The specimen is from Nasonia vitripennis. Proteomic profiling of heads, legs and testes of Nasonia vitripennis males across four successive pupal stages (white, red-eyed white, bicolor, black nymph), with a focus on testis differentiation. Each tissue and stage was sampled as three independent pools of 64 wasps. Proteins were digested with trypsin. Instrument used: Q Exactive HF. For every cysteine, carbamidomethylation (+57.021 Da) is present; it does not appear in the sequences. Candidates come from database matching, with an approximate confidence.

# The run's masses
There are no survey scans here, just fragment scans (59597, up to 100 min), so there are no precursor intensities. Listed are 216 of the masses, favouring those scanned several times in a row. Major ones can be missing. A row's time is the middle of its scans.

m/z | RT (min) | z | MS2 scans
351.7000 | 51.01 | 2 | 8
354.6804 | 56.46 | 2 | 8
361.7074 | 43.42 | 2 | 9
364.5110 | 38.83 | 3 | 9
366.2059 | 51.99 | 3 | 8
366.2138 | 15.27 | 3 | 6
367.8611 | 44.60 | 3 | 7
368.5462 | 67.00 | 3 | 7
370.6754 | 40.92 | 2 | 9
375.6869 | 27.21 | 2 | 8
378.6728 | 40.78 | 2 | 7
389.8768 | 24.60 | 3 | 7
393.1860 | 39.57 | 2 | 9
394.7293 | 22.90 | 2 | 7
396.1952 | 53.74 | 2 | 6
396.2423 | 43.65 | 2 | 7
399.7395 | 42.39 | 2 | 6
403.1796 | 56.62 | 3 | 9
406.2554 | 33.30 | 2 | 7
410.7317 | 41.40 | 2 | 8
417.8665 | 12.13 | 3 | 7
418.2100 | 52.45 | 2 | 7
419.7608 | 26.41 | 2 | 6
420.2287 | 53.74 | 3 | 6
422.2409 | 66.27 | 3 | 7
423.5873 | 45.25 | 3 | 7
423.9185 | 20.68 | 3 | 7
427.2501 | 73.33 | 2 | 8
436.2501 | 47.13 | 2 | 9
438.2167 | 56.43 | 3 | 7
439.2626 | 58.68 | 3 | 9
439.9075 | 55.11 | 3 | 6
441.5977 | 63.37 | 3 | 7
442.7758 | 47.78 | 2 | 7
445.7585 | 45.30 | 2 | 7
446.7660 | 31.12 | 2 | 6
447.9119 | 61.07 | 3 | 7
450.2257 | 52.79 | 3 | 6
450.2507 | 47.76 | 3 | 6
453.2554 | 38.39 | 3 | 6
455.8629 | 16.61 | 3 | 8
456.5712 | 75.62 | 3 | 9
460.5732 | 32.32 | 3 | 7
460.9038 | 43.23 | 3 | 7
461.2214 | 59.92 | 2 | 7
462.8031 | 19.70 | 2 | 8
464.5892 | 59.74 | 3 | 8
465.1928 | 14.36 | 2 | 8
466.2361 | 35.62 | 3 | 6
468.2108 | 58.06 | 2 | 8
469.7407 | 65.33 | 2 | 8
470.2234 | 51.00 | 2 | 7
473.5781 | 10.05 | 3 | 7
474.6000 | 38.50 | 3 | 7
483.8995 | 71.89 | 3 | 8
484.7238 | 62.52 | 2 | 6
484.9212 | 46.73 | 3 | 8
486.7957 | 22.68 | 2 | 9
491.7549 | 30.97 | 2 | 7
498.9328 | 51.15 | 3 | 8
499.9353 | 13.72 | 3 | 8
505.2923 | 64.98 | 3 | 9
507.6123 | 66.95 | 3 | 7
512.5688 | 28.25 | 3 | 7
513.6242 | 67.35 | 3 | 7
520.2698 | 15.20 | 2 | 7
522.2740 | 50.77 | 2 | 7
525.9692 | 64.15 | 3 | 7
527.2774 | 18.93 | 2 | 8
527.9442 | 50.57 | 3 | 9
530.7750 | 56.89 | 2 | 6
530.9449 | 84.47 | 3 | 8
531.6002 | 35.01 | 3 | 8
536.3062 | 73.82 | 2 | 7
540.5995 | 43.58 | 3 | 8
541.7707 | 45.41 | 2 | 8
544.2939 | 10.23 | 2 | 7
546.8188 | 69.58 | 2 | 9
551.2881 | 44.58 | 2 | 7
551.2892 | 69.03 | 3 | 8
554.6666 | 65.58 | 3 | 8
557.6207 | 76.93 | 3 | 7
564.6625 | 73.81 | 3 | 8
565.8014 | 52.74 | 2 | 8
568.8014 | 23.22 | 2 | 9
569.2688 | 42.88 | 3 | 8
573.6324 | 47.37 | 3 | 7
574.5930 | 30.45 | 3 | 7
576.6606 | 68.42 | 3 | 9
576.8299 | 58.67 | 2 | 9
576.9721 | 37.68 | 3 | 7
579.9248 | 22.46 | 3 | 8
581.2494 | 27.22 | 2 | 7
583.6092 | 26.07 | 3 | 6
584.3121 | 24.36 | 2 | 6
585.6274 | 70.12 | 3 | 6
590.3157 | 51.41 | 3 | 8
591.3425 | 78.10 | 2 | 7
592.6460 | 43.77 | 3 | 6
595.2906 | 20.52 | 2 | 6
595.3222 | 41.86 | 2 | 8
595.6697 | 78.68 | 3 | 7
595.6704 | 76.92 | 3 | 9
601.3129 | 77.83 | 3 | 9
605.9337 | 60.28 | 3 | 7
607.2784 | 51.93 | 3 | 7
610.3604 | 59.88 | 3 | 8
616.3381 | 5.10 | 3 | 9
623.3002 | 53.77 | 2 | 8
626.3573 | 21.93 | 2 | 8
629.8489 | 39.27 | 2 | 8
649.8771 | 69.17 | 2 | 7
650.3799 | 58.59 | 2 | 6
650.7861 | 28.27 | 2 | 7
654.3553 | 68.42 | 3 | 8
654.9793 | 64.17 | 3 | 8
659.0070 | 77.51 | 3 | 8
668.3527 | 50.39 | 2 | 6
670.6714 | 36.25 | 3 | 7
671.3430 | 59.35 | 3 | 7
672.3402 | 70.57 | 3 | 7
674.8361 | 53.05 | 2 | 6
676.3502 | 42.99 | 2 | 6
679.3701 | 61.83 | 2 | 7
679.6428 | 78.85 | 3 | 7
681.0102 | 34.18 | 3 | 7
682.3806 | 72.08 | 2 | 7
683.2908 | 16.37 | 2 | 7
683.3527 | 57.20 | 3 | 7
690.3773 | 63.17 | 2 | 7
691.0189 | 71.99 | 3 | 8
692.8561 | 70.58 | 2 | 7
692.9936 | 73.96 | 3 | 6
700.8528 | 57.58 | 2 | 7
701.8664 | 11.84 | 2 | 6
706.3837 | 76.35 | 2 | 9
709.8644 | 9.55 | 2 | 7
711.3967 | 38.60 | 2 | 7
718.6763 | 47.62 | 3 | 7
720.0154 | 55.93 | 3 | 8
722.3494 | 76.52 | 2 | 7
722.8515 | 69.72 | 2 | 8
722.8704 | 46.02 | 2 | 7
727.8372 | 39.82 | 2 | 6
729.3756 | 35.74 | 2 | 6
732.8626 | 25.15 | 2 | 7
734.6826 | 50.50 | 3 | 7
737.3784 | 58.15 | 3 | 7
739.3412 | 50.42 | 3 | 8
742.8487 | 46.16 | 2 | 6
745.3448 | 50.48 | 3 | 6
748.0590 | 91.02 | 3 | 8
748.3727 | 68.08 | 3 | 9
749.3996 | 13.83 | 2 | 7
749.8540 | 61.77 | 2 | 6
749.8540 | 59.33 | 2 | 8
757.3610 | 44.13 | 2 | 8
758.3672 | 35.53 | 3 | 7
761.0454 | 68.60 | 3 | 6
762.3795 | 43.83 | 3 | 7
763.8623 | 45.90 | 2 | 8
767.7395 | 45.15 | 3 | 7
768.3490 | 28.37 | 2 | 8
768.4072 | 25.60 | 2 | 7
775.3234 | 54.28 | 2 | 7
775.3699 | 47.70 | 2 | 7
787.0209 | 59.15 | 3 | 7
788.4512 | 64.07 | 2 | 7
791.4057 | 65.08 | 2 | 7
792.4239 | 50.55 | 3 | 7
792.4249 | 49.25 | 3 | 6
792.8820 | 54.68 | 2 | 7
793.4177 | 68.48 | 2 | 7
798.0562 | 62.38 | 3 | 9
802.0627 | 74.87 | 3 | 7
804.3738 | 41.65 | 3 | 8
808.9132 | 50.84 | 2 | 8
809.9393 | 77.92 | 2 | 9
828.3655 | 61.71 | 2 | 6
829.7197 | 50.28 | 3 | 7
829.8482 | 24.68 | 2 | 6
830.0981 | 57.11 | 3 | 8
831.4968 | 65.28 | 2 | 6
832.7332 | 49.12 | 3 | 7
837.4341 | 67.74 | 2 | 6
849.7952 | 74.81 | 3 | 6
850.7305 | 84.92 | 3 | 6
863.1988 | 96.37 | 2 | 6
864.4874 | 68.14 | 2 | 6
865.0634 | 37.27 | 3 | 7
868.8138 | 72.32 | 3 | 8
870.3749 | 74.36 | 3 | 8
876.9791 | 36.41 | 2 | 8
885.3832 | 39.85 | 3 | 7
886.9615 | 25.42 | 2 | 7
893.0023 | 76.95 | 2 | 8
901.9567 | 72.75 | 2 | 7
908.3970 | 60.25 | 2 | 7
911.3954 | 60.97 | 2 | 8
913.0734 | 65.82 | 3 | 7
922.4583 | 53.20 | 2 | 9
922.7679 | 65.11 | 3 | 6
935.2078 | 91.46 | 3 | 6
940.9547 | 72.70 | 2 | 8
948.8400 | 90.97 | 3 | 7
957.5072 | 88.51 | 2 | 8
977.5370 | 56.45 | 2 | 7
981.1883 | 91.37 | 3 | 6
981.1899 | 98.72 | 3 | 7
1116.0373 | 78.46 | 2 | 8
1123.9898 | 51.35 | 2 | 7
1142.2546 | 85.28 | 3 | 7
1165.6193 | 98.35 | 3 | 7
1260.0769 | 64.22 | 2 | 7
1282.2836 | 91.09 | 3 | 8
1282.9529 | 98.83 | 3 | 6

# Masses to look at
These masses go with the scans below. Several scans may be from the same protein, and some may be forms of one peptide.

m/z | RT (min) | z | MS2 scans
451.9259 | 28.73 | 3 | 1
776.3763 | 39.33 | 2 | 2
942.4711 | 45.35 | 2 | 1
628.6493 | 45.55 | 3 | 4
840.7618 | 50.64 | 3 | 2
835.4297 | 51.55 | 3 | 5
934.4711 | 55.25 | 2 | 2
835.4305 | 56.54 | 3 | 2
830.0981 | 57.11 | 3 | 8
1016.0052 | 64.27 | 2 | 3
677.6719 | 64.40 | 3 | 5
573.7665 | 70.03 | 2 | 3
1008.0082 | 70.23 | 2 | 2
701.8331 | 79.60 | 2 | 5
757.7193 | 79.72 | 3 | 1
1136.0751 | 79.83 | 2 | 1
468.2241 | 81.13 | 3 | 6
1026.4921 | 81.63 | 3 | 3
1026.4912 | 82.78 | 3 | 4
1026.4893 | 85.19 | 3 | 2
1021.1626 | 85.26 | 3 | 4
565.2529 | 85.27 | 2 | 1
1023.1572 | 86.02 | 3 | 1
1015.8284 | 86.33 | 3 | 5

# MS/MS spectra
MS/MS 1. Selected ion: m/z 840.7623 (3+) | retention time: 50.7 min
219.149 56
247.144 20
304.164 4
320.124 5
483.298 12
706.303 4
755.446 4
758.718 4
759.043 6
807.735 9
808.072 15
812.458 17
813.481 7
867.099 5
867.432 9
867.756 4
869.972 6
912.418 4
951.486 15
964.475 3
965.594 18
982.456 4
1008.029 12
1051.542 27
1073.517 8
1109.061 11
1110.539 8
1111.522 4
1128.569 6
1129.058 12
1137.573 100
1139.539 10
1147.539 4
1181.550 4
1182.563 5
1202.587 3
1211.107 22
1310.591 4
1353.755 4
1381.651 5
Possible peptides:
#1 VFGDSLM(diox)DNRPAGYPLNRPIQK: fairly confident, 90%
Source protein: Uncharacterized protein (100118565, A0A7M6UW47)
Ion assignments:
219.149,a2
247.144,b2
304.164,b3
320.124,FGD internal
483.298,y8++
755.446,y6
758.718,y20+++
807.735,y21+++
808.072,y21+++ isotope
812.458,y14++
869.972,y15++
951.486,y16++
965.594,y8
1008.029,y17++
1051.542,y18++
1109.061,y19++
1128.569,y20-H2O++
1129.058,y20-NH3++
1137.573,y20++
1202.587,y21-NH3++
1211.107,y21++
1353.755,y12

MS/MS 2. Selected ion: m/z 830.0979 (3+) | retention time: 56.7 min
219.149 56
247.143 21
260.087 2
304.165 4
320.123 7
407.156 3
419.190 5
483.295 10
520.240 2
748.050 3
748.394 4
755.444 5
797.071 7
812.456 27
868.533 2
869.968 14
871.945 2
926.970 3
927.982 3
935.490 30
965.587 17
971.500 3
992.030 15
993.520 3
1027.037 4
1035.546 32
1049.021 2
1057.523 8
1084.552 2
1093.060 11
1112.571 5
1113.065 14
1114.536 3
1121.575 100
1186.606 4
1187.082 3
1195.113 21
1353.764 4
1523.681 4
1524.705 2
Relative to scan 1, this peptide measures about 31.99 Da lighter. The peaks in common include scan 1's b2, b3, y6, y8, y8++, y12, y14++ and y15++. Moved by the same mass, divided by the ion's charge: that scan's y16++ to 935.490, y17++ to 992.030, y18++ to 1035.546, y19++ to 1093.060, y20++ to 1121.575.
Possible peptides:
#1 VFGDSLMDNRPAGYPLNRPIQK: confident, 99%
Source protein: Uncharacterized protein (100118565, A0A7M6UW47)
Ion assignments:
219.149,a2
247.143,b2
260.087,GDS internal
304.165,b3
320.123,FGD internal
407.156,FGDS internal
419.190,b4
483.295,y8++
748.050,y20+++
755.444,y6
797.071,y21+++
812.456,y14++
868.533,y7
869.968,y15++
926.970,y16-NH3++
935.490,y16++
965.587,y8
992.030,y17++
1027.037,y18-NH3++
1035.546,y18++
1084.552,y19-NH3++
1093.060,y19++
1112.571,y20-H2O++
1113.065,y20-NH3++
1121.575,y20++
1195.113,y21++
1353.764,y12
1523.681,b14

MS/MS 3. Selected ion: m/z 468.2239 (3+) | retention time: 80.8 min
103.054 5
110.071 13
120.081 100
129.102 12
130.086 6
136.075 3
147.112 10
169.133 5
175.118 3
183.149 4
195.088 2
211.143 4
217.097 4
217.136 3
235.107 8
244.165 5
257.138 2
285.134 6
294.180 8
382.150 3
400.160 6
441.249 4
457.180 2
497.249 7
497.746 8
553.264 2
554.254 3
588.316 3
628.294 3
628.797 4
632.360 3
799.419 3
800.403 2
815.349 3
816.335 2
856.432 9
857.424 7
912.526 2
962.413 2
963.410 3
Possible peptides:
#1 FDFHGPNFFFK: confident, 99%
Source protein: Uncharacterized protein (100118565, A0A7M6UW47)
Ion assignments:
110.071,H immonium
120.081,F immonium
129.102,y1-H2O
130.086,y1-NH3
147.112,y1
195.088,HG internal
235.107,a2
257.138,FH-CO internal
285.134,FH internal
294.180,y2
400.160,DFH internal
441.249,y3
457.180,DFHG internal
497.249,y8++
497.746,y8++ isotope
588.316,y4
628.294,y10++
628.797,y10++ isotope
799.419,y6
815.349,b7
856.432,y7
962.413,b8
963.410,b8 isotope

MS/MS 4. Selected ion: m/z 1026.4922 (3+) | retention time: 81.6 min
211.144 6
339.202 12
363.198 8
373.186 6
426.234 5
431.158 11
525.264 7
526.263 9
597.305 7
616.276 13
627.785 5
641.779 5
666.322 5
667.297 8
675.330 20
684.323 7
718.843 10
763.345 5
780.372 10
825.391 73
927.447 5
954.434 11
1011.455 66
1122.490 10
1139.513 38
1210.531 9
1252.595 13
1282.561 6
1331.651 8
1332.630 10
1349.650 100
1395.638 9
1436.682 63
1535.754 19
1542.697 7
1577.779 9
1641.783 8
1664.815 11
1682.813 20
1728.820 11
Possible peptides:
#1 GKPEGM(ox)PFQM(ox)FIFVSPIQGEPMAYTSR: confident, 99%
Source protein: Uncharacterized protein (100118565, A0A7M6UW47)
Ion assignments:
211.144,PI internal
339.202,PIQ internal
363.198,y3
373.186,PFQ internal
426.234,SPIQ internal
431.158,PEGM(ox) internal
525.264,PIQGE internal
526.263,y4
597.305,y5
616.276,b6
641.779,b11++
666.322,y12-H2O++
675.330,y12++
718.843,y13++
763.345,b13-NH3++
780.372,PFQM(ox)FI internal
825.391,y7
954.434,y8
1011.455,y9
1122.490,y10-NH3
1139.513,y10
1252.595,y11
1282.561,b11
1331.651,y12-H2O
1332.630,y12-NH3
1349.650,y12
1395.638,b12
1436.682,y13
1535.754,y14
1542.697,b13
1577.779,b14-CH4SO
1641.783,b14
1664.815,y15-H2O
1682.813,y15
1728.820,b15

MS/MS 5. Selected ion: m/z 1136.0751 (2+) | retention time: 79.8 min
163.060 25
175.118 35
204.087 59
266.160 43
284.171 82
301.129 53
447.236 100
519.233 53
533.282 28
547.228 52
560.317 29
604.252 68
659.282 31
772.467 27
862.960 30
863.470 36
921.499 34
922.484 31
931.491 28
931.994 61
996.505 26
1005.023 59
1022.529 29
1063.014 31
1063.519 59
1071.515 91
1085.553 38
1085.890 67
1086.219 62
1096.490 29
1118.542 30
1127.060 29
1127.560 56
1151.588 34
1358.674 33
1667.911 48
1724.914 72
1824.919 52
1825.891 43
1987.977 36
Relative to scan 3, the neutral mass is about 868.49 Da heavier. Shifted by that mass, divided by the ion's charge: that scan's y6 to 1667.911 (y13 here), y7 to 1724.914 (y14 here), y8++ to 931.491 (y15++ here).
Possible peptides:
#1 FDFHGPNFFFKDVLIYHK: confident, 99%
Source protein: Uncharacterized protein (100118565, A0A7M6UW47)
Ion assignments:
266.160,y2-H2O
284.171,y2
301.129,YH internal
447.236,y3
519.233,a4
547.228,b4
560.317,y4
604.252,b5
772.467,y6
862.960,y14++
863.470,y14++ isotope
922.484,y15-H2O++
931.491,y15++
931.994,y15++ isotope
996.505,y16-NH3++
1005.023,y16++
1063.014,b17++
1063.519,b17++ isotope
1127.060,parent-H2O++
1127.560,parent-NH3++
1667.911,y13
1724.914,y14
1824.919,b15
1987.977,b16

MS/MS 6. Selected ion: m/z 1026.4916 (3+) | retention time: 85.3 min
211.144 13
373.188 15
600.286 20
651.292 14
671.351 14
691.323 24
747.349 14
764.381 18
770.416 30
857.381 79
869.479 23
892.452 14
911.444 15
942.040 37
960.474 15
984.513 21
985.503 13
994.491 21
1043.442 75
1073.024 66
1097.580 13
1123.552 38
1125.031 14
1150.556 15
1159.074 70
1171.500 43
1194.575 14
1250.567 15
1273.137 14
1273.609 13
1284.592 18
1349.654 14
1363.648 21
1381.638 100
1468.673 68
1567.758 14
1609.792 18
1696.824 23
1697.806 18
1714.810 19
Possible peptides:
#1 GKPEGMPFQMFIFVSPIQGEP(ox)M(ox)AYTSR: doubtful, 35%
Source protein: Uncharacterized protein (100118565, A0A7M6UW47), if the peptide is right
Ion assignments:
211.144,PI internal
373.188,PFQ internal
600.286,b6
651.292,PFQMF internal
691.323,y12++
747.349,b13-NH3++
764.381,PFQMFI internal
857.381,y7
1043.442,y9
1171.500,y10
1250.567,b11
1284.592,y11
1363.648,b12
1381.638,y12
1468.673,y13
1567.758,y14
1609.792,b14
1696.824,b15
1714.810,y15

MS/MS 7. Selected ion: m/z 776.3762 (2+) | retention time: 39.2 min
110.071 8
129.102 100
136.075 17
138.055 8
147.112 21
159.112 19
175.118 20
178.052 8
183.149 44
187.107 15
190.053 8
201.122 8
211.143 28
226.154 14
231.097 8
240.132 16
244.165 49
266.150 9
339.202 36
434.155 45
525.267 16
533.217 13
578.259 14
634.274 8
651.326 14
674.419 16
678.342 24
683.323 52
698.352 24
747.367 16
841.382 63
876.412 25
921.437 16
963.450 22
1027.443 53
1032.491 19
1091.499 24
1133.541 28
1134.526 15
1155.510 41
Possible peptides:
#1 VSPIQGEPM(ox)AYTSR: fairly confident, 85%
Source protein: Uncharacterized protein (100118565, A0A7M6UW47)
Ion assignments:
136.075,Y immonium
159.112,a2
175.118,y1
187.107,b2
266.150,b3-H2O
339.202,PIQ internal
525.267,PIQGE internal
578.259,y10++
651.326,y12-CH4SO++
683.323,y12++
841.382,y7
963.450,y9-CH4SO
1027.443,y9
1091.499,y10-CH4SO
1155.510,y10

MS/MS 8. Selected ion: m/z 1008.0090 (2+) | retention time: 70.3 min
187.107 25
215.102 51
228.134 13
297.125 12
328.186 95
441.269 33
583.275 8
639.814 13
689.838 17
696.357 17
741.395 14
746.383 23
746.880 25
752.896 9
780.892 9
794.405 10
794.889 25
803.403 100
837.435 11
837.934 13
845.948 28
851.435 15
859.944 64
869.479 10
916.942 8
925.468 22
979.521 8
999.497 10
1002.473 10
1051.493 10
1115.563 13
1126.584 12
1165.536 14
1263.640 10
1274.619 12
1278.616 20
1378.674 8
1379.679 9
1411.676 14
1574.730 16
Possible peptides:
#1 DVLIYHKQEHDLNIMF: confident, 99%
Source protein: Uncharacterized protein (100118565, A0A7M6UW47)
Ion assignments:
187.107,a2
215.102,b2
228.134,LN internal
297.125,y2
328.186,b3
441.269,b4
689.838,b11++
741.395,b6
746.383,b12++
746.880,b12++ isotope
794.405,b13-H2O++
794.889,b13-NH3++
803.403,b13++
851.435,b14-NH3++
859.944,b14++
869.479,b7
916.942,b15-NH3++
925.468,b15++
979.521,b8-H2O
999.497,parent-NH3++
1126.584,b9
1263.640,b10
1274.619,y10
1378.674,b11
1379.679,b11 isotope
1411.676,y11
1574.730,y12

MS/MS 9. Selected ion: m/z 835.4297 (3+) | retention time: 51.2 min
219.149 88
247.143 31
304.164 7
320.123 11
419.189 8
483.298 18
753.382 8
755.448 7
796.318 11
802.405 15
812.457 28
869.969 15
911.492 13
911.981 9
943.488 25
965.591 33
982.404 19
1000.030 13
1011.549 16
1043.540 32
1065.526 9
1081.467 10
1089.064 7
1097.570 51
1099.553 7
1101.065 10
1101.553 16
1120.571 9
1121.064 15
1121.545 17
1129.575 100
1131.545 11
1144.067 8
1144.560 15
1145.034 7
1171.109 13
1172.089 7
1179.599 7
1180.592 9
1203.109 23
Relative to scan 2, this peptide measures about 16.00 Da heavier. The peaks in common include scan 2's b2, b3, b4, y6, y8, y8++, y14++ and y15++. Moved by the same mass, divided by the ion's charge: scan 2's y16++ to 943.488, y17++ to 1000.030, y18++ to 1043.540, y19++ to 1101.065, y20++ to 1129.575.
Possible peptides:
#1 VFGDSLM(ox)DNRPAGYPLNRPIQK: confident, 99%
Source protein: Uncharacterized protein (100118565, A0A7M6UW47)
Ion assignments:
219.149,a2
247.143,b2
304.164,b3
320.123,FGD internal
419.189,b4
483.298,y8++
753.382,y20+++
755.448,y6
802.405,y21+++
812.457,y14++
869.969,y15++
911.492,y16-CH4SO++
943.488,y16++
965.591,y8
1000.030,y17++
1011.549,y18-CH4SO++
1043.540,y18++
1097.570,y20-CH4SO++
1101.065,y19++
1120.571,y20-H2O++
1121.064,y20-NH3++
1129.575,y20++
1171.109,y21-CH4SO++
1179.599,b21++
1203.109,y21++

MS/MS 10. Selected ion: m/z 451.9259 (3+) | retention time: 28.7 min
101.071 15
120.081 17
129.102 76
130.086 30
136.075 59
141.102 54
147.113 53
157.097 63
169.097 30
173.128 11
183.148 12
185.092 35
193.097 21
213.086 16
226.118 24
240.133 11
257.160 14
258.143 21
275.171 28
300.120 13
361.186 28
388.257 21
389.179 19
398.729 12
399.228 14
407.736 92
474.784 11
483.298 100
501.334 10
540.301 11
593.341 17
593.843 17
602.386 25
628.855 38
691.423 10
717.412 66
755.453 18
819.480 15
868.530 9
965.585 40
Against scan 2, this peptide measures about 1134.52 Da lighter. Shared peaks include scan 2's y6, y7, y8 and y8++.
Possible peptides:
#1 PAGYPLNRPIQK: confident, 99%
Source protein: Uncharacterized protein (100118565, A0A7M6UW47)
Ion assignments:
101.071,Q immonium
129.102,y1-H2O
130.086,y1-NH3
136.075,Y immonium
141.102,a2
147.113,y1
169.097,b2
226.118,b3
257.160,y2-H2O
258.143,y2-NH3
275.171,y2
361.186,a4
388.257,y3
389.179,b4
474.784,y8-NH3++
483.298,y8++
540.301,b10++
593.341,y10++
593.843,y10++ isotope
628.855,y11++
691.423,PLNRPI internal
755.453,y6
868.530,y7
965.585,y8

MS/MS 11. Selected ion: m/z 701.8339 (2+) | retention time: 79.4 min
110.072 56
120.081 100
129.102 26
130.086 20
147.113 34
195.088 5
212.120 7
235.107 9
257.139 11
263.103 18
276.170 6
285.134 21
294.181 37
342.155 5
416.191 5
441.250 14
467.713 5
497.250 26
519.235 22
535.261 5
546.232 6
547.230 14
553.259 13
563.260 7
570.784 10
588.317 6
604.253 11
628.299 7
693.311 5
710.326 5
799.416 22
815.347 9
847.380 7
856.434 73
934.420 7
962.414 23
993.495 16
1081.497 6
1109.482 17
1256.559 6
Same neutral mass as scan 3, at another charge. Recurring here: scan 3's y1, y2, y3, y4, y6, y7, y8++ and y10++.
Possible peptides:
#1 FDFHGPNFFFK: confident, 99%
Source protein: Uncharacterized protein (100118565, A0A7M6UW47)
Ion assignments:
110.072,H immonium
120.081,F immonium
129.102,y1-H2O
130.086,y1-NH3
147.113,y1
195.088,HG internal
235.107,a2
257.139,FH-CO internal
263.103,b2
276.170,y2-H2O
285.134,FH internal
294.181,y2
342.155,FHG internal
416.191,GPNF internal
441.250,y3
497.250,y8++
519.235,a4
547.230,b4
570.784,y9++
588.317,y4
604.253,b5
628.299,y10++
799.416,y6
815.347,b7
856.434,y7
934.420,a8
962.414,b8
993.495,y8
1109.482,b9
1256.559,b10

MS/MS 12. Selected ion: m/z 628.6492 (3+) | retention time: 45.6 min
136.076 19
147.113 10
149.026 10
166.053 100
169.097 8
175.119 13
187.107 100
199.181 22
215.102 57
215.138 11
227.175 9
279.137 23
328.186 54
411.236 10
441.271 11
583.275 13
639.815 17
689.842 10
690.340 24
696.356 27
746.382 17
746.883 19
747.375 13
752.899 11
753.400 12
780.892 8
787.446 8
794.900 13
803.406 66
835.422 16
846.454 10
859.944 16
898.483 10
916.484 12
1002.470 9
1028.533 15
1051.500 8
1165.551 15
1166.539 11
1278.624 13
Relative to scan 8, this peptide measures about 131.08 Da lighter. Recurring here: scan 8's b2, b3, b4, b11++, b12++, b13++ and b14++. Moved by the same mass: scan 8's y2 to 166.053 (y1 here).
Possible peptides:
#1 DVLIYHKQEHDLNIM(ox): confident, 99%
Source protein: Uncharacterized protein (100118565, A0A7M6UW47)
Ion assignments:
136.076,Y immonium
166.053,y1
187.107,a2
199.181,LI-CO internal
215.102,b2
215.138,y2-CH4SO
227.175,LI internal
279.137,y2
328.186,b3
441.271,b4
689.842,b11++
746.382,b12++
746.883,b12++ isotope
803.406,b13++
835.422,y13++
859.944,b14++

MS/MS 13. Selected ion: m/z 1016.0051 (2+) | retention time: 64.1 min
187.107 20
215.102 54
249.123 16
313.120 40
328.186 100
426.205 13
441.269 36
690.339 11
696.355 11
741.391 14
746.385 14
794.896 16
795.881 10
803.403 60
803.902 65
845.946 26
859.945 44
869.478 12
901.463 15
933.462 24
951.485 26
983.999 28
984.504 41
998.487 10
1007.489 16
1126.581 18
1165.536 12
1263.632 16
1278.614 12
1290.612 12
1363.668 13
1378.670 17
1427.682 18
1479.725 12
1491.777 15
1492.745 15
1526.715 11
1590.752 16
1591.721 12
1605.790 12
Relative to scan 8, the neutral mass is about 15.99 Da heavier. The peaks in common include that scan's b6, b7, b9, b10, b11, b12++, b13++ and b14++. Shifted by that mass, divided by the ion's charge: that scan's b15++ to 933.462, y2 to 313.120, y10 to 1290.612, y11 to 1427.682.
Possible peptides:
#1 DVLIYHKQEHDLNIM(ox)F: confident, 99%
Source protein: Uncharacterized protein (100118565, A0A7M6UW47)
Ion assignments:
187.107,a2
215.102,b2
249.123,y2-CH4SO
313.120,y2
328.186,b3
426.205,y3
441.269,b4
741.391,b6
746.385,b12++
794.896,b13-NH3++
803.403,b13++
803.902,b13++ isotope
859.945,b14++
869.478,b7
933.462,b15++
983.999,parent-CH4SO++
984.504,parent-CH4SO++ isotope
1007.489,parent-NH3++
1126.581,b9
1263.632,b10
1290.612,y10
1363.668,y11-CH4SO
1378.670,b11
1427.682,y11
1605.790,b13

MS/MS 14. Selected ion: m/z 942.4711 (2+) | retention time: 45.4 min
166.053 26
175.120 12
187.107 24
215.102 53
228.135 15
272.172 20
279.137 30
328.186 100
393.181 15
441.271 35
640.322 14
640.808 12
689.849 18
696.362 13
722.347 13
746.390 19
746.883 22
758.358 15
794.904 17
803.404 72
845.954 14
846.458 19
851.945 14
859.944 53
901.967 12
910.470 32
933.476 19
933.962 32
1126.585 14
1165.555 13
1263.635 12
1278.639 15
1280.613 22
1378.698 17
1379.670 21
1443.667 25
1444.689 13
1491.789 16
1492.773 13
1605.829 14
Same neutral mass as scan 12, at another charge and at about the same time. Recurring here: scan 12's b3, b4, b11++, b12++, b13++, b14++, y1 and y2.
Possible peptides:
#1 DVLIYHKQEHDLNIM(ox): confident, 99%
Source protein: Uncharacterized protein (100118565, A0A7M6UW47)
Ion assignments:
166.053,y1
187.107,a2
215.102,b2
228.135,LN internal
279.137,y2
328.186,b3
393.181,y3
441.271,b4
640.808,y10++
689.849,b11++
722.347,y11++
746.390,b12++
758.358,y6
794.904,b13-NH3++
803.404,b13++
859.944,b14++
910.470,parent-CH4SO++
933.476,parent-H2O++
933.962,parent-NH3++
1126.585,b9
1263.635,b10
1280.613,y10
1378.698,b11
1379.670,y11-CH4SO
1443.667,y11
1605.829,b13

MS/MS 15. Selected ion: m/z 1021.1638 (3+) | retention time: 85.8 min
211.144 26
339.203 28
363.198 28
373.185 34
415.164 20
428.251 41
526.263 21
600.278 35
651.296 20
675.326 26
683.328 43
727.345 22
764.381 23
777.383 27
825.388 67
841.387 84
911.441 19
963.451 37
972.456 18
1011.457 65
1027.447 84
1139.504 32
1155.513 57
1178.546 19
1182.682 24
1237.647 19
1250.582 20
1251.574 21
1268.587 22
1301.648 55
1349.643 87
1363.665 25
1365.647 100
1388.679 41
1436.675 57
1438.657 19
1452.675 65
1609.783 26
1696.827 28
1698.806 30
Against scan 4, the neutral mass is about 15.99 Da lighter. The peaks in common include that scan's y3 and y4. Moved by the same mass: scan 4's b6 to 600.278.
Possible peptides:
#1 GKPEGMPFQMFIFVSPIQGEPM(ox)AYTSR: confident, 99%
Source protein: Uncharacterized protein (100118565, A0A7M6UW47)
Ion assignments:
211.144,PI internal
339.203,PIQ internal
363.198,y3
373.185,PFQ internal
415.164,PEGM internal
526.263,y4
600.278,b6
651.296,PFQMF internal
683.328,y12++
764.381,PFQMFI internal
777.383,y7-CH4SO
841.387,y7
963.451,y9-CH4SO
972.456,b9
1027.447,y9
1155.513,y10
1250.582,b11
1251.574,y11-NH3
1268.587,y11
1301.648,y12-CH4SO
1363.665,b12
1365.647,y12
1388.679,y13-CH4SO
1438.657,y25++
1452.675,y13
1609.783,b14
1696.827,b15
1698.806,y15

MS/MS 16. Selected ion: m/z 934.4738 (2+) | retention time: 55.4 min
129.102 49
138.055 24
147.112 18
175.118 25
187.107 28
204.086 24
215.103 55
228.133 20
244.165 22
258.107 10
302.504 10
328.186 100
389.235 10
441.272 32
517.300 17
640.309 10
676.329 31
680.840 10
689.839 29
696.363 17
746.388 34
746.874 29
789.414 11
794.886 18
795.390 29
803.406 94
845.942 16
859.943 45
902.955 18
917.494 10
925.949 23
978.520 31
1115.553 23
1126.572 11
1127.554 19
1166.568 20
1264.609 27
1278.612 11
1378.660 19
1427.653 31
Relative to scan 12, this peptide measures about 15.99 Da lighter. Shared peaks include that scan's b2, b3, b4, b11++, b12++, b13++ and b14++.
Possible peptides:
#1 DVLIYHKQEHDLNIM: confident, 99%
Source protein: Uncharacterized protein (100118565, A0A7M6UW47)
Ion assignments:
187.107,a2
215.103,b2
228.133,LN internal
258.107,QE internal
328.186,b3
441.272,b4
680.840,b11-H2O++
689.839,b11++
746.388,b12++
794.886,b13-NH3++
795.390,b13-NH3++ isotope
803.406,b13++
859.943,b14++
925.949,parent-NH3++
1126.572,b9
1127.554,y9
1264.609,y10
1378.660,b11
1427.653,y11

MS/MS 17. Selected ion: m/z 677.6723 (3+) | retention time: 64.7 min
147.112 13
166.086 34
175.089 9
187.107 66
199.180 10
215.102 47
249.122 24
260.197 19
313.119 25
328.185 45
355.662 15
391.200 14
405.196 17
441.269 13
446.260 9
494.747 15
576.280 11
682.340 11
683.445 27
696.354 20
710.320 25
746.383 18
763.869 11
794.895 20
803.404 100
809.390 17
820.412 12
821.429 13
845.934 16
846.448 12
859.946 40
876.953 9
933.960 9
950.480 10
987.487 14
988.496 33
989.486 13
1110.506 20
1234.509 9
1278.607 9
Same neutral mass as scan 13, in a different charge state. The peaks in common include scan 13's b2, b3, b4, b12++, b13++, b14++ and y2.
Possible peptides:
#1 DVLIYHKQEHDLNIM(ox)F: fairly confident, 90%
Source protein: Uncharacterized protein (100118565, A0A7M6UW47)
Ion assignments:
166.086,y1
187.107,a2
215.102,b2
249.122,y2-CH4SO
313.119,y2
328.185,b3
441.269,b4
746.383,b12++
794.895,b13-NH3++
803.404,b13++
859.946,b14++

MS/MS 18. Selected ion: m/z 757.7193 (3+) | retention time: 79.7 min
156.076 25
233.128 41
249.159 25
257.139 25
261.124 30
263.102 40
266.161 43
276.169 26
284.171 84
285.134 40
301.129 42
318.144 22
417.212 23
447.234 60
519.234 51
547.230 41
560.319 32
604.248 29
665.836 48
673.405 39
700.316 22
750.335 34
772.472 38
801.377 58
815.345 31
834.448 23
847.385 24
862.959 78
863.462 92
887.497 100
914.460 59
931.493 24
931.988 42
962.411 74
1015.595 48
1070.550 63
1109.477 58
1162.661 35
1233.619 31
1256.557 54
Same neutral mass as scan 5, in a different charge state and at about the same time. The peaks in common include that scan's b4, b5, y2, y3, y4, y6, y14++ and y15++.
Possible peptides:
#1 FDFHGPNFFFKDVLIYHK: confident, 99%
Source protein: Uncharacterized protein (100118565, A0A7M6UW47)
Ion assignments:
257.139,FH-CO internal
263.102,b2
266.161,y2-H2O
276.169,FK internal
284.171,y2
285.134,FH internal
301.129,YH internal
447.234,y3
519.234,a4
547.230,b4
560.319,y4
604.248,b5
673.405,y5
750.335,b12++
772.472,y6
815.345,b7
834.448,y13++
862.959,y14++
863.462,y14++ isotope
887.497,y7
931.493,y15++
931.988,y15++ isotope
962.411,b8
1015.595,y8
1109.477,b9
1162.661,y9
1256.557,b10

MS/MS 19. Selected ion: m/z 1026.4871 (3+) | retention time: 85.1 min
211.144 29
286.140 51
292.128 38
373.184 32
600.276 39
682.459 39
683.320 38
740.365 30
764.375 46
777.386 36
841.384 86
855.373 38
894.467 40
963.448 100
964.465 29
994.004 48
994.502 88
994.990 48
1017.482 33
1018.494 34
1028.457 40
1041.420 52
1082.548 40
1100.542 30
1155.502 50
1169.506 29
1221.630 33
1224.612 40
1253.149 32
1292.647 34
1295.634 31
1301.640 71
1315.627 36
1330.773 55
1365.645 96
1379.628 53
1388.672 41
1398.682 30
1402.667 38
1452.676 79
Relative to scan 15, this peptide measures about 15.97 Da heavier. The peaks in common include that scan's b6, y7, y10, y12, y12++ and y13. Moved by the same mass: scan 15's b12 to 1379.628.
Possible peptides:
#1 GKPEGMPFQM(ox)FIFVSPIQGEPM(ox)AYTSR: tentative, 60%
Source protein: Uncharacterized protein (100118565, A0A7M6UW47), if the peptide is right
Ion assignments:
292.128,b6-NH3++
373.184,PFQ internal
600.276,b6
683.320,y12++
777.386,y7-CH4SO
841.384,y7
963.448,y9-CH4SO
1017.482,b18-NH3++
1155.502,y10
1301.640,y12-CH4SO
1365.645,y12
1379.628,b12
1388.672,y13-CH4SO
1452.676,y13

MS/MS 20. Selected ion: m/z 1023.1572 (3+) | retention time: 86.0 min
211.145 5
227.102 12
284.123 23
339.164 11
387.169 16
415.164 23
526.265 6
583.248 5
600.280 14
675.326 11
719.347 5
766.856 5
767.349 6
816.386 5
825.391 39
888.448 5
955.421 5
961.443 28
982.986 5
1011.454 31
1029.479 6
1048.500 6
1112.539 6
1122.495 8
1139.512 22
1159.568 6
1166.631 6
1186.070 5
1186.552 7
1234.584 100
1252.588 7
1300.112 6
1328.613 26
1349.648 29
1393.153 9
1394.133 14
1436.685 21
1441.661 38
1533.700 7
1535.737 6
Possible peptides: unknown

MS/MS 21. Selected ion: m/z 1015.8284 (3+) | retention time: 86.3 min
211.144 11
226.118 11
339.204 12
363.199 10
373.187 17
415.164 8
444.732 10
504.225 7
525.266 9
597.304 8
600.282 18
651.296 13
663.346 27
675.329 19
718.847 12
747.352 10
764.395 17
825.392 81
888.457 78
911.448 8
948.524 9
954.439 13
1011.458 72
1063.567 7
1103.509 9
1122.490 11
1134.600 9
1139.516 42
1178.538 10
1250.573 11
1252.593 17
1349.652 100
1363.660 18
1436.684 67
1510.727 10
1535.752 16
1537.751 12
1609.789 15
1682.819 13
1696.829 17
Relative to scan 15, the neutral mass is about 16.01 Da lighter. Recurring here: scan 15's b6, b11, b12, b14, b15 and y3. Moved by the same mass: that scan's y7 to 825.392, y9 to 1011.458, y10 to 1139.516, y11 to 1252.593, y12 to 1349.652.
Possible peptides:
#1 GKPEGMPFQMFIFVSPIQGEPMAYTSR: confident, 99%
Source protein: Uncharacterized protein (100118565, A0A7M6UW47)
Ion assignments:
211.144,PI internal
226.118,b5-H2O++
339.204,PIQ internal
363.199,y3
373.187,PFQ internal
415.164,PEGM internal
504.225,MPFQ internal
525.266,PIQGE internal
597.304,y5
600.282,b6
651.296,PFQMF internal
675.329,y12++
718.847,y13++
747.352,b13-NH3++
825.392,y7
954.439,y8
1011.458,y9
1103.509,b10
1122.490,y10-NH3
1139.516,y10
1250.573,b11
1252.593,y11
1349.652,y12
1363.660,b12
1436.684,y13
1510.727,b13
1535.752,y14
1609.789,b14
1682.819,y15
1696.829,b15

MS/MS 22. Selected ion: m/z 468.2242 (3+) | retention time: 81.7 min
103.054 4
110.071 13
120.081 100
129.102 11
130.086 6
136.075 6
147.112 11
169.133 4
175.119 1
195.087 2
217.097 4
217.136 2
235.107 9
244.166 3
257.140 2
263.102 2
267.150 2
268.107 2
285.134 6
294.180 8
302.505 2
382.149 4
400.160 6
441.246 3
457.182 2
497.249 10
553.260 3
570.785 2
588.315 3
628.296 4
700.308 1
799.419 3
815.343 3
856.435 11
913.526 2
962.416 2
Same precursor as scan 3. Recurring here: that scan's y1, y2, y3, y4, y6, y7, y8++ and y10++.
Possible peptides:
#1 FDFHGPNFFFK: confident, 99%
Source protein: Uncharacterized protein (100118565, A0A7M6UW47)
Ion assignments:
110.071,H immonium
120.081,F immonium
129.102,y1-H2O
130.086,y1-NH3
147.112,y1
195.087,HG internal
235.107,a2
257.140,FH-CO internal
263.102,b2
285.134,FH internal
294.180,y2
400.160,DFH internal
441.246,y3
457.182,DFHG internal
497.249,y8++
570.785,y9++
588.315,y4
628.296,y10++
799.419,y6
815.343,b7
856.435,y7
962.416,b8

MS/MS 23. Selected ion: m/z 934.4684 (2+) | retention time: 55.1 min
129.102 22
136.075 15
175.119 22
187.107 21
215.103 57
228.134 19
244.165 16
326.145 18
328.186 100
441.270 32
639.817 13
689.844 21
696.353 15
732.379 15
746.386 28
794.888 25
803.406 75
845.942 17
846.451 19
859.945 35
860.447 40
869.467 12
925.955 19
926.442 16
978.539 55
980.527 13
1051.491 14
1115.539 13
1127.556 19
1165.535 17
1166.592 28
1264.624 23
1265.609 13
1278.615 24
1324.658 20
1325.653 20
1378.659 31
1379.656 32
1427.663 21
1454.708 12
Same precursor as scan 16 and at about the same time. Recurring here: scan 16's b11, b11++, b12++, b13++, b14++, y9, y10 and y11.
Possible peptides:
#1 DVLIYHKQEHDLNIM: confident, 99%
Source protein: Uncharacterized protein (100118565, A0A7M6UW47)
Ion assignments:
136.075,Y immonium
187.107,a2
215.103,b2
228.134,LN internal
328.186,b3
441.270,b4
689.844,b11++
746.386,b12++
794.888,b13-NH3++
803.406,b13++
859.945,b14++
860.447,b14++ isotope
925.955,parent-NH3++
980.527,b8-NH3
1127.556,y9
1264.624,y10
1378.659,b11
1379.656,b11 isotope
1427.663,y11

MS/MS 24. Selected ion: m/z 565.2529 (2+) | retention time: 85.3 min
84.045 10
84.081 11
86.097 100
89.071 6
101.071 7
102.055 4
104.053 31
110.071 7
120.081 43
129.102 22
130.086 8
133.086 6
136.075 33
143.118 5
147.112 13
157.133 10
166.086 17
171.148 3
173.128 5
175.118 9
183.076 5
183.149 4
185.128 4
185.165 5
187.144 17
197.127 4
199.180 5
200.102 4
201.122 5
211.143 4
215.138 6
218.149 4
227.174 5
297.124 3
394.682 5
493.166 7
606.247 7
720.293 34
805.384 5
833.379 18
Possible peptides:
#1 (pyro)-QEHDLNIMF: confident, 99%
Source protein: Uncharacterized protein (100118565, A0A7M6UW47)
Ion assignments:
84.045,a1
86.097,L/I immonium
101.071,Q immonium
102.055,E immonium
104.053,M immonium
110.071,H immonium
120.081,F immonium
166.086,y1
297.124,y2
493.166,b4
606.247,b5
720.293,b6
805.384,a7
833.379,b7

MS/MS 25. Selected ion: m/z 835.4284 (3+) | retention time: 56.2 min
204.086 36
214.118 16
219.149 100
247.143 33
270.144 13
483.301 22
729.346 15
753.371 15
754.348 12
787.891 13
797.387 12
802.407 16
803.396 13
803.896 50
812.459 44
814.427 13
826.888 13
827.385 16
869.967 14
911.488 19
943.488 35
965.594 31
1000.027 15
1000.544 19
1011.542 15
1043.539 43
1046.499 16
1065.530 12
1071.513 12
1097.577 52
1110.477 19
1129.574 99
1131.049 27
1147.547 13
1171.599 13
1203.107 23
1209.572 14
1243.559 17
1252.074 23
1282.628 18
Same precursor as scan 9, but 5 min later. Recurring here: that scan's y14++, y15++, y16++, y17++, y18++, y20++, y21++ and y21+++.
Possible peptides:
#1 VFGDSLM(ox)DNRPAGYPLNRPIQK: fairly confident, 90%
Source protein: Uncharacterized protein (100118565, A0A7M6UW47)
Ion assignments:
219.149,a2
247.143,b2
483.301,y8++
802.407,y21+++
812.459,y14++
869.967,y15++
911.488,y16-CH4SO++
943.488,y16++
965.594,y8
1000.027,y17++
1011.542,y18-CH4SO++
1043.539,y18++
1097.577,y20-CH4SO++
1129.574,y20++
1203.107,y21++

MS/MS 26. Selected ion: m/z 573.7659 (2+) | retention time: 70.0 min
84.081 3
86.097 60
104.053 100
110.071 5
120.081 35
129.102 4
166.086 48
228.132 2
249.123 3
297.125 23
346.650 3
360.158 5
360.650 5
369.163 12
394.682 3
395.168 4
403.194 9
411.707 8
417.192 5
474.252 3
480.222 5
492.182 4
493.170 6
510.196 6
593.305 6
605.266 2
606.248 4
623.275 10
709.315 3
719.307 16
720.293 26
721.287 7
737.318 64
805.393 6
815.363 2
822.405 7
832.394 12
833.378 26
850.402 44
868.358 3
Relative to scan 24, the neutral mass is about 17.03 Da heavier. The peaks in common include scan 24's y1 and y2. Shifted by that mass: scan 24's b4 to 510.196, b5 to 623.275, b6 to 737.318, b7 to 850.402.
Possible peptides:
#1 QEHDLNIMF: confident, 99%
Source protein: Uncharacterized protein (100118565, A0A7M6UW47)
Ion assignments:
86.097,L/I immonium
104.053,M immonium
110.071,H immonium
120.081,F immonium
166.086,y1
228.132,LN internal
297.125,y2
360.158,b6-H2O++
360.650,b6-NH3++
369.163,b6++
395.168,b3
417.192,b7-NH3++
480.222,HDLN internal
492.182,b4-H2O
493.170,b4-NH3
510.196,b4
605.266,b5-H2O
606.248,b5-NH3
623.275,b5
719.307,b6-H2O
720.293,b6-NH3
737.318,b6
822.405,a7
832.394,b7-H2O
833.378,b7-NH3
850.402,b7

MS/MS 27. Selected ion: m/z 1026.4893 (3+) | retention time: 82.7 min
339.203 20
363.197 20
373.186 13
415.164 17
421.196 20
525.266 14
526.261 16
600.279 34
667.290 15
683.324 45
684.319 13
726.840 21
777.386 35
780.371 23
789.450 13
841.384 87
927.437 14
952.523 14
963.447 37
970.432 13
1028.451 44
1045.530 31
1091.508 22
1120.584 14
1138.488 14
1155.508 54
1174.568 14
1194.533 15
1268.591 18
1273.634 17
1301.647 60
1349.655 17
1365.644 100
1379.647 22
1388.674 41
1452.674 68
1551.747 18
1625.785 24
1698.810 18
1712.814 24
Compared with scan 15, this peptide measures about 15.98 Da heavier. Recurring here: scan 15's y4, y7, y10, y11, y12, y12++, y13 and y15. Moved by the same mass: scan 15's b12 to 1379.647, b14 to 1625.785, b15 to 1712.814.
Possible peptides:
#1 GKPEGMPFQM(ox)FIFVSPIQGEPM(ox)AYTSR: fairly confident, 90%
Source protein: Uncharacterized protein (100118565, A0A7M6UW47)
Ion assignments:
339.203,PIQ internal
363.197,y3
373.186,PFQ internal
415.164,PEGM internal
421.196,y7++
525.266,PIQGE internal
526.261,y4
600.279,b6
667.290,PFQM(ox)F internal
683.324,y12++
726.840,y13++
777.386,y7-CH4SO
780.371,PFQM(ox)FI internal
841.384,y7
963.447,y9-CH4SO
970.432,y8
1091.508,y10-CH4SO
1138.488,y10-NH3
1155.508,y10
1268.591,y11
1301.647,y12-CH4SO
1365.644,y12
1379.647,b12
1388.674,y13-CH4SO
1452.674,y13
1551.747,y14
1625.785,b14
1698.810,y15
1712.814,b15

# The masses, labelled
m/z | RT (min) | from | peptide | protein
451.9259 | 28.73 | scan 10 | PAGYPLNRPIQK | Uncharacterized protein (A0A7M6UW47)
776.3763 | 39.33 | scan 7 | VSPIQGEPM(ox)AYTSR | Uncharacterized protein (A0A7M6UW47)
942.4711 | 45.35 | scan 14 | DVLIYHKQEHDLNIM(ox) | Uncharacterized protein (A0A7M6UW47)
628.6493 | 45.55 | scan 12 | DVLIYHKQEHDLNIM(ox) | Uncharacterized protein (A0A7M6UW47)
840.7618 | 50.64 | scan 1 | VFGDSLM(diox)DNRPAGYPLNRPIQK | Uncharacterized protein (A0A7M6UW47)
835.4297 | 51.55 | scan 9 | VFGDSLM(ox)DNRPAGYPLNRPIQK | Uncharacterized protein (A0A7M6UW47)
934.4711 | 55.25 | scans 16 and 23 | DVLIYHKQEHDLNIM | Uncharacterized protein (A0A7M6UW47)
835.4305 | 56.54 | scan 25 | VFGDSLM(ox)DNRPAGYPLNRPIQK | Uncharacterized protein (A0A7M6UW47)
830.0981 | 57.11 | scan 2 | VFGDSLMDNRPAGYPLNRPIQK | Uncharacterized protein (A0A7M6UW47)
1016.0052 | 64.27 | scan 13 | DVLIYHKQEHDLNIM(ox)F | Uncharacterized protein (A0A7M6UW47)
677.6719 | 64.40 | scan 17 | DVLIYHKQEHDLNIM(ox)F | Uncharacterized protein (A0A7M6UW47)
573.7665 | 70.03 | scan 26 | QEHDLNIMF | Uncharacterized protein (A0A7M6UW47)
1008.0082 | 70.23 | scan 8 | DVLIYHKQEHDLNIMF | Uncharacterized protein (A0A7M6UW47)
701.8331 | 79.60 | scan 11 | FDFHGPNFFFK | Uncharacterized protein (A0A7M6UW47)
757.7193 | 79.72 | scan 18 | FDFHGPNFFFKDVLIYHK | Uncharacterized protein (A0A7M6UW47)
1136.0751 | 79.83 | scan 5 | FDFHGPNFFFKDVLIYHK | Uncharacterized protein (A0A7M6UW47)
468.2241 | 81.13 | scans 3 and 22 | FDFHGPNFFFK | Uncharacterized protein (A0A7M6UW47)
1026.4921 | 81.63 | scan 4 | GKPEGM(ox)PFQM(ox)FIFVSPIQGEPMAYTSR | Uncharacterized protein (A0A7M6UW47)
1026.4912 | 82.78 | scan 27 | GKPEGMPFQM(ox)FIFVSPIQGEPM(ox)AYTSR | Uncharacterized protein (A0A7M6UW47)
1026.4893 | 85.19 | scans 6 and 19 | GKPEGMPFQM(ox)FIFVSPIQGEPM(ox)AYTSR (uncertain) | Uncharacterized protein (A0A7M6UW47), if the peptide is right
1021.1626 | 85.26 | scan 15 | GKPEGMPFQMFIFVSPIQGEPM(ox)AYTSR | Uncharacterized protein (A0A7M6UW47)
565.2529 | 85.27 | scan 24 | (pyro)-QEHDLNIMF | Uncharacterized protein (A0A7M6UW47)
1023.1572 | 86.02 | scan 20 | not assigned | -
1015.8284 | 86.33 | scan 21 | GKPEGMPFQMFIFVSPIQGEPMAYTSR | Uncharacterized protein (A0A7M6UW47)

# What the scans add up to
- Scans 1, 2, 3, 4, 5, 7, 8, 9, 10, 11, 12, 13, 14, 15, 16, 17, 18, 21, 22, 23, 24, 25, 26 and 27: 9 peptides of Uncharacterized protein (100118565, A0A7M6UW47). These scans cover residues 608-683 of its 683 residues. Scans 6 and 19 may belong here too.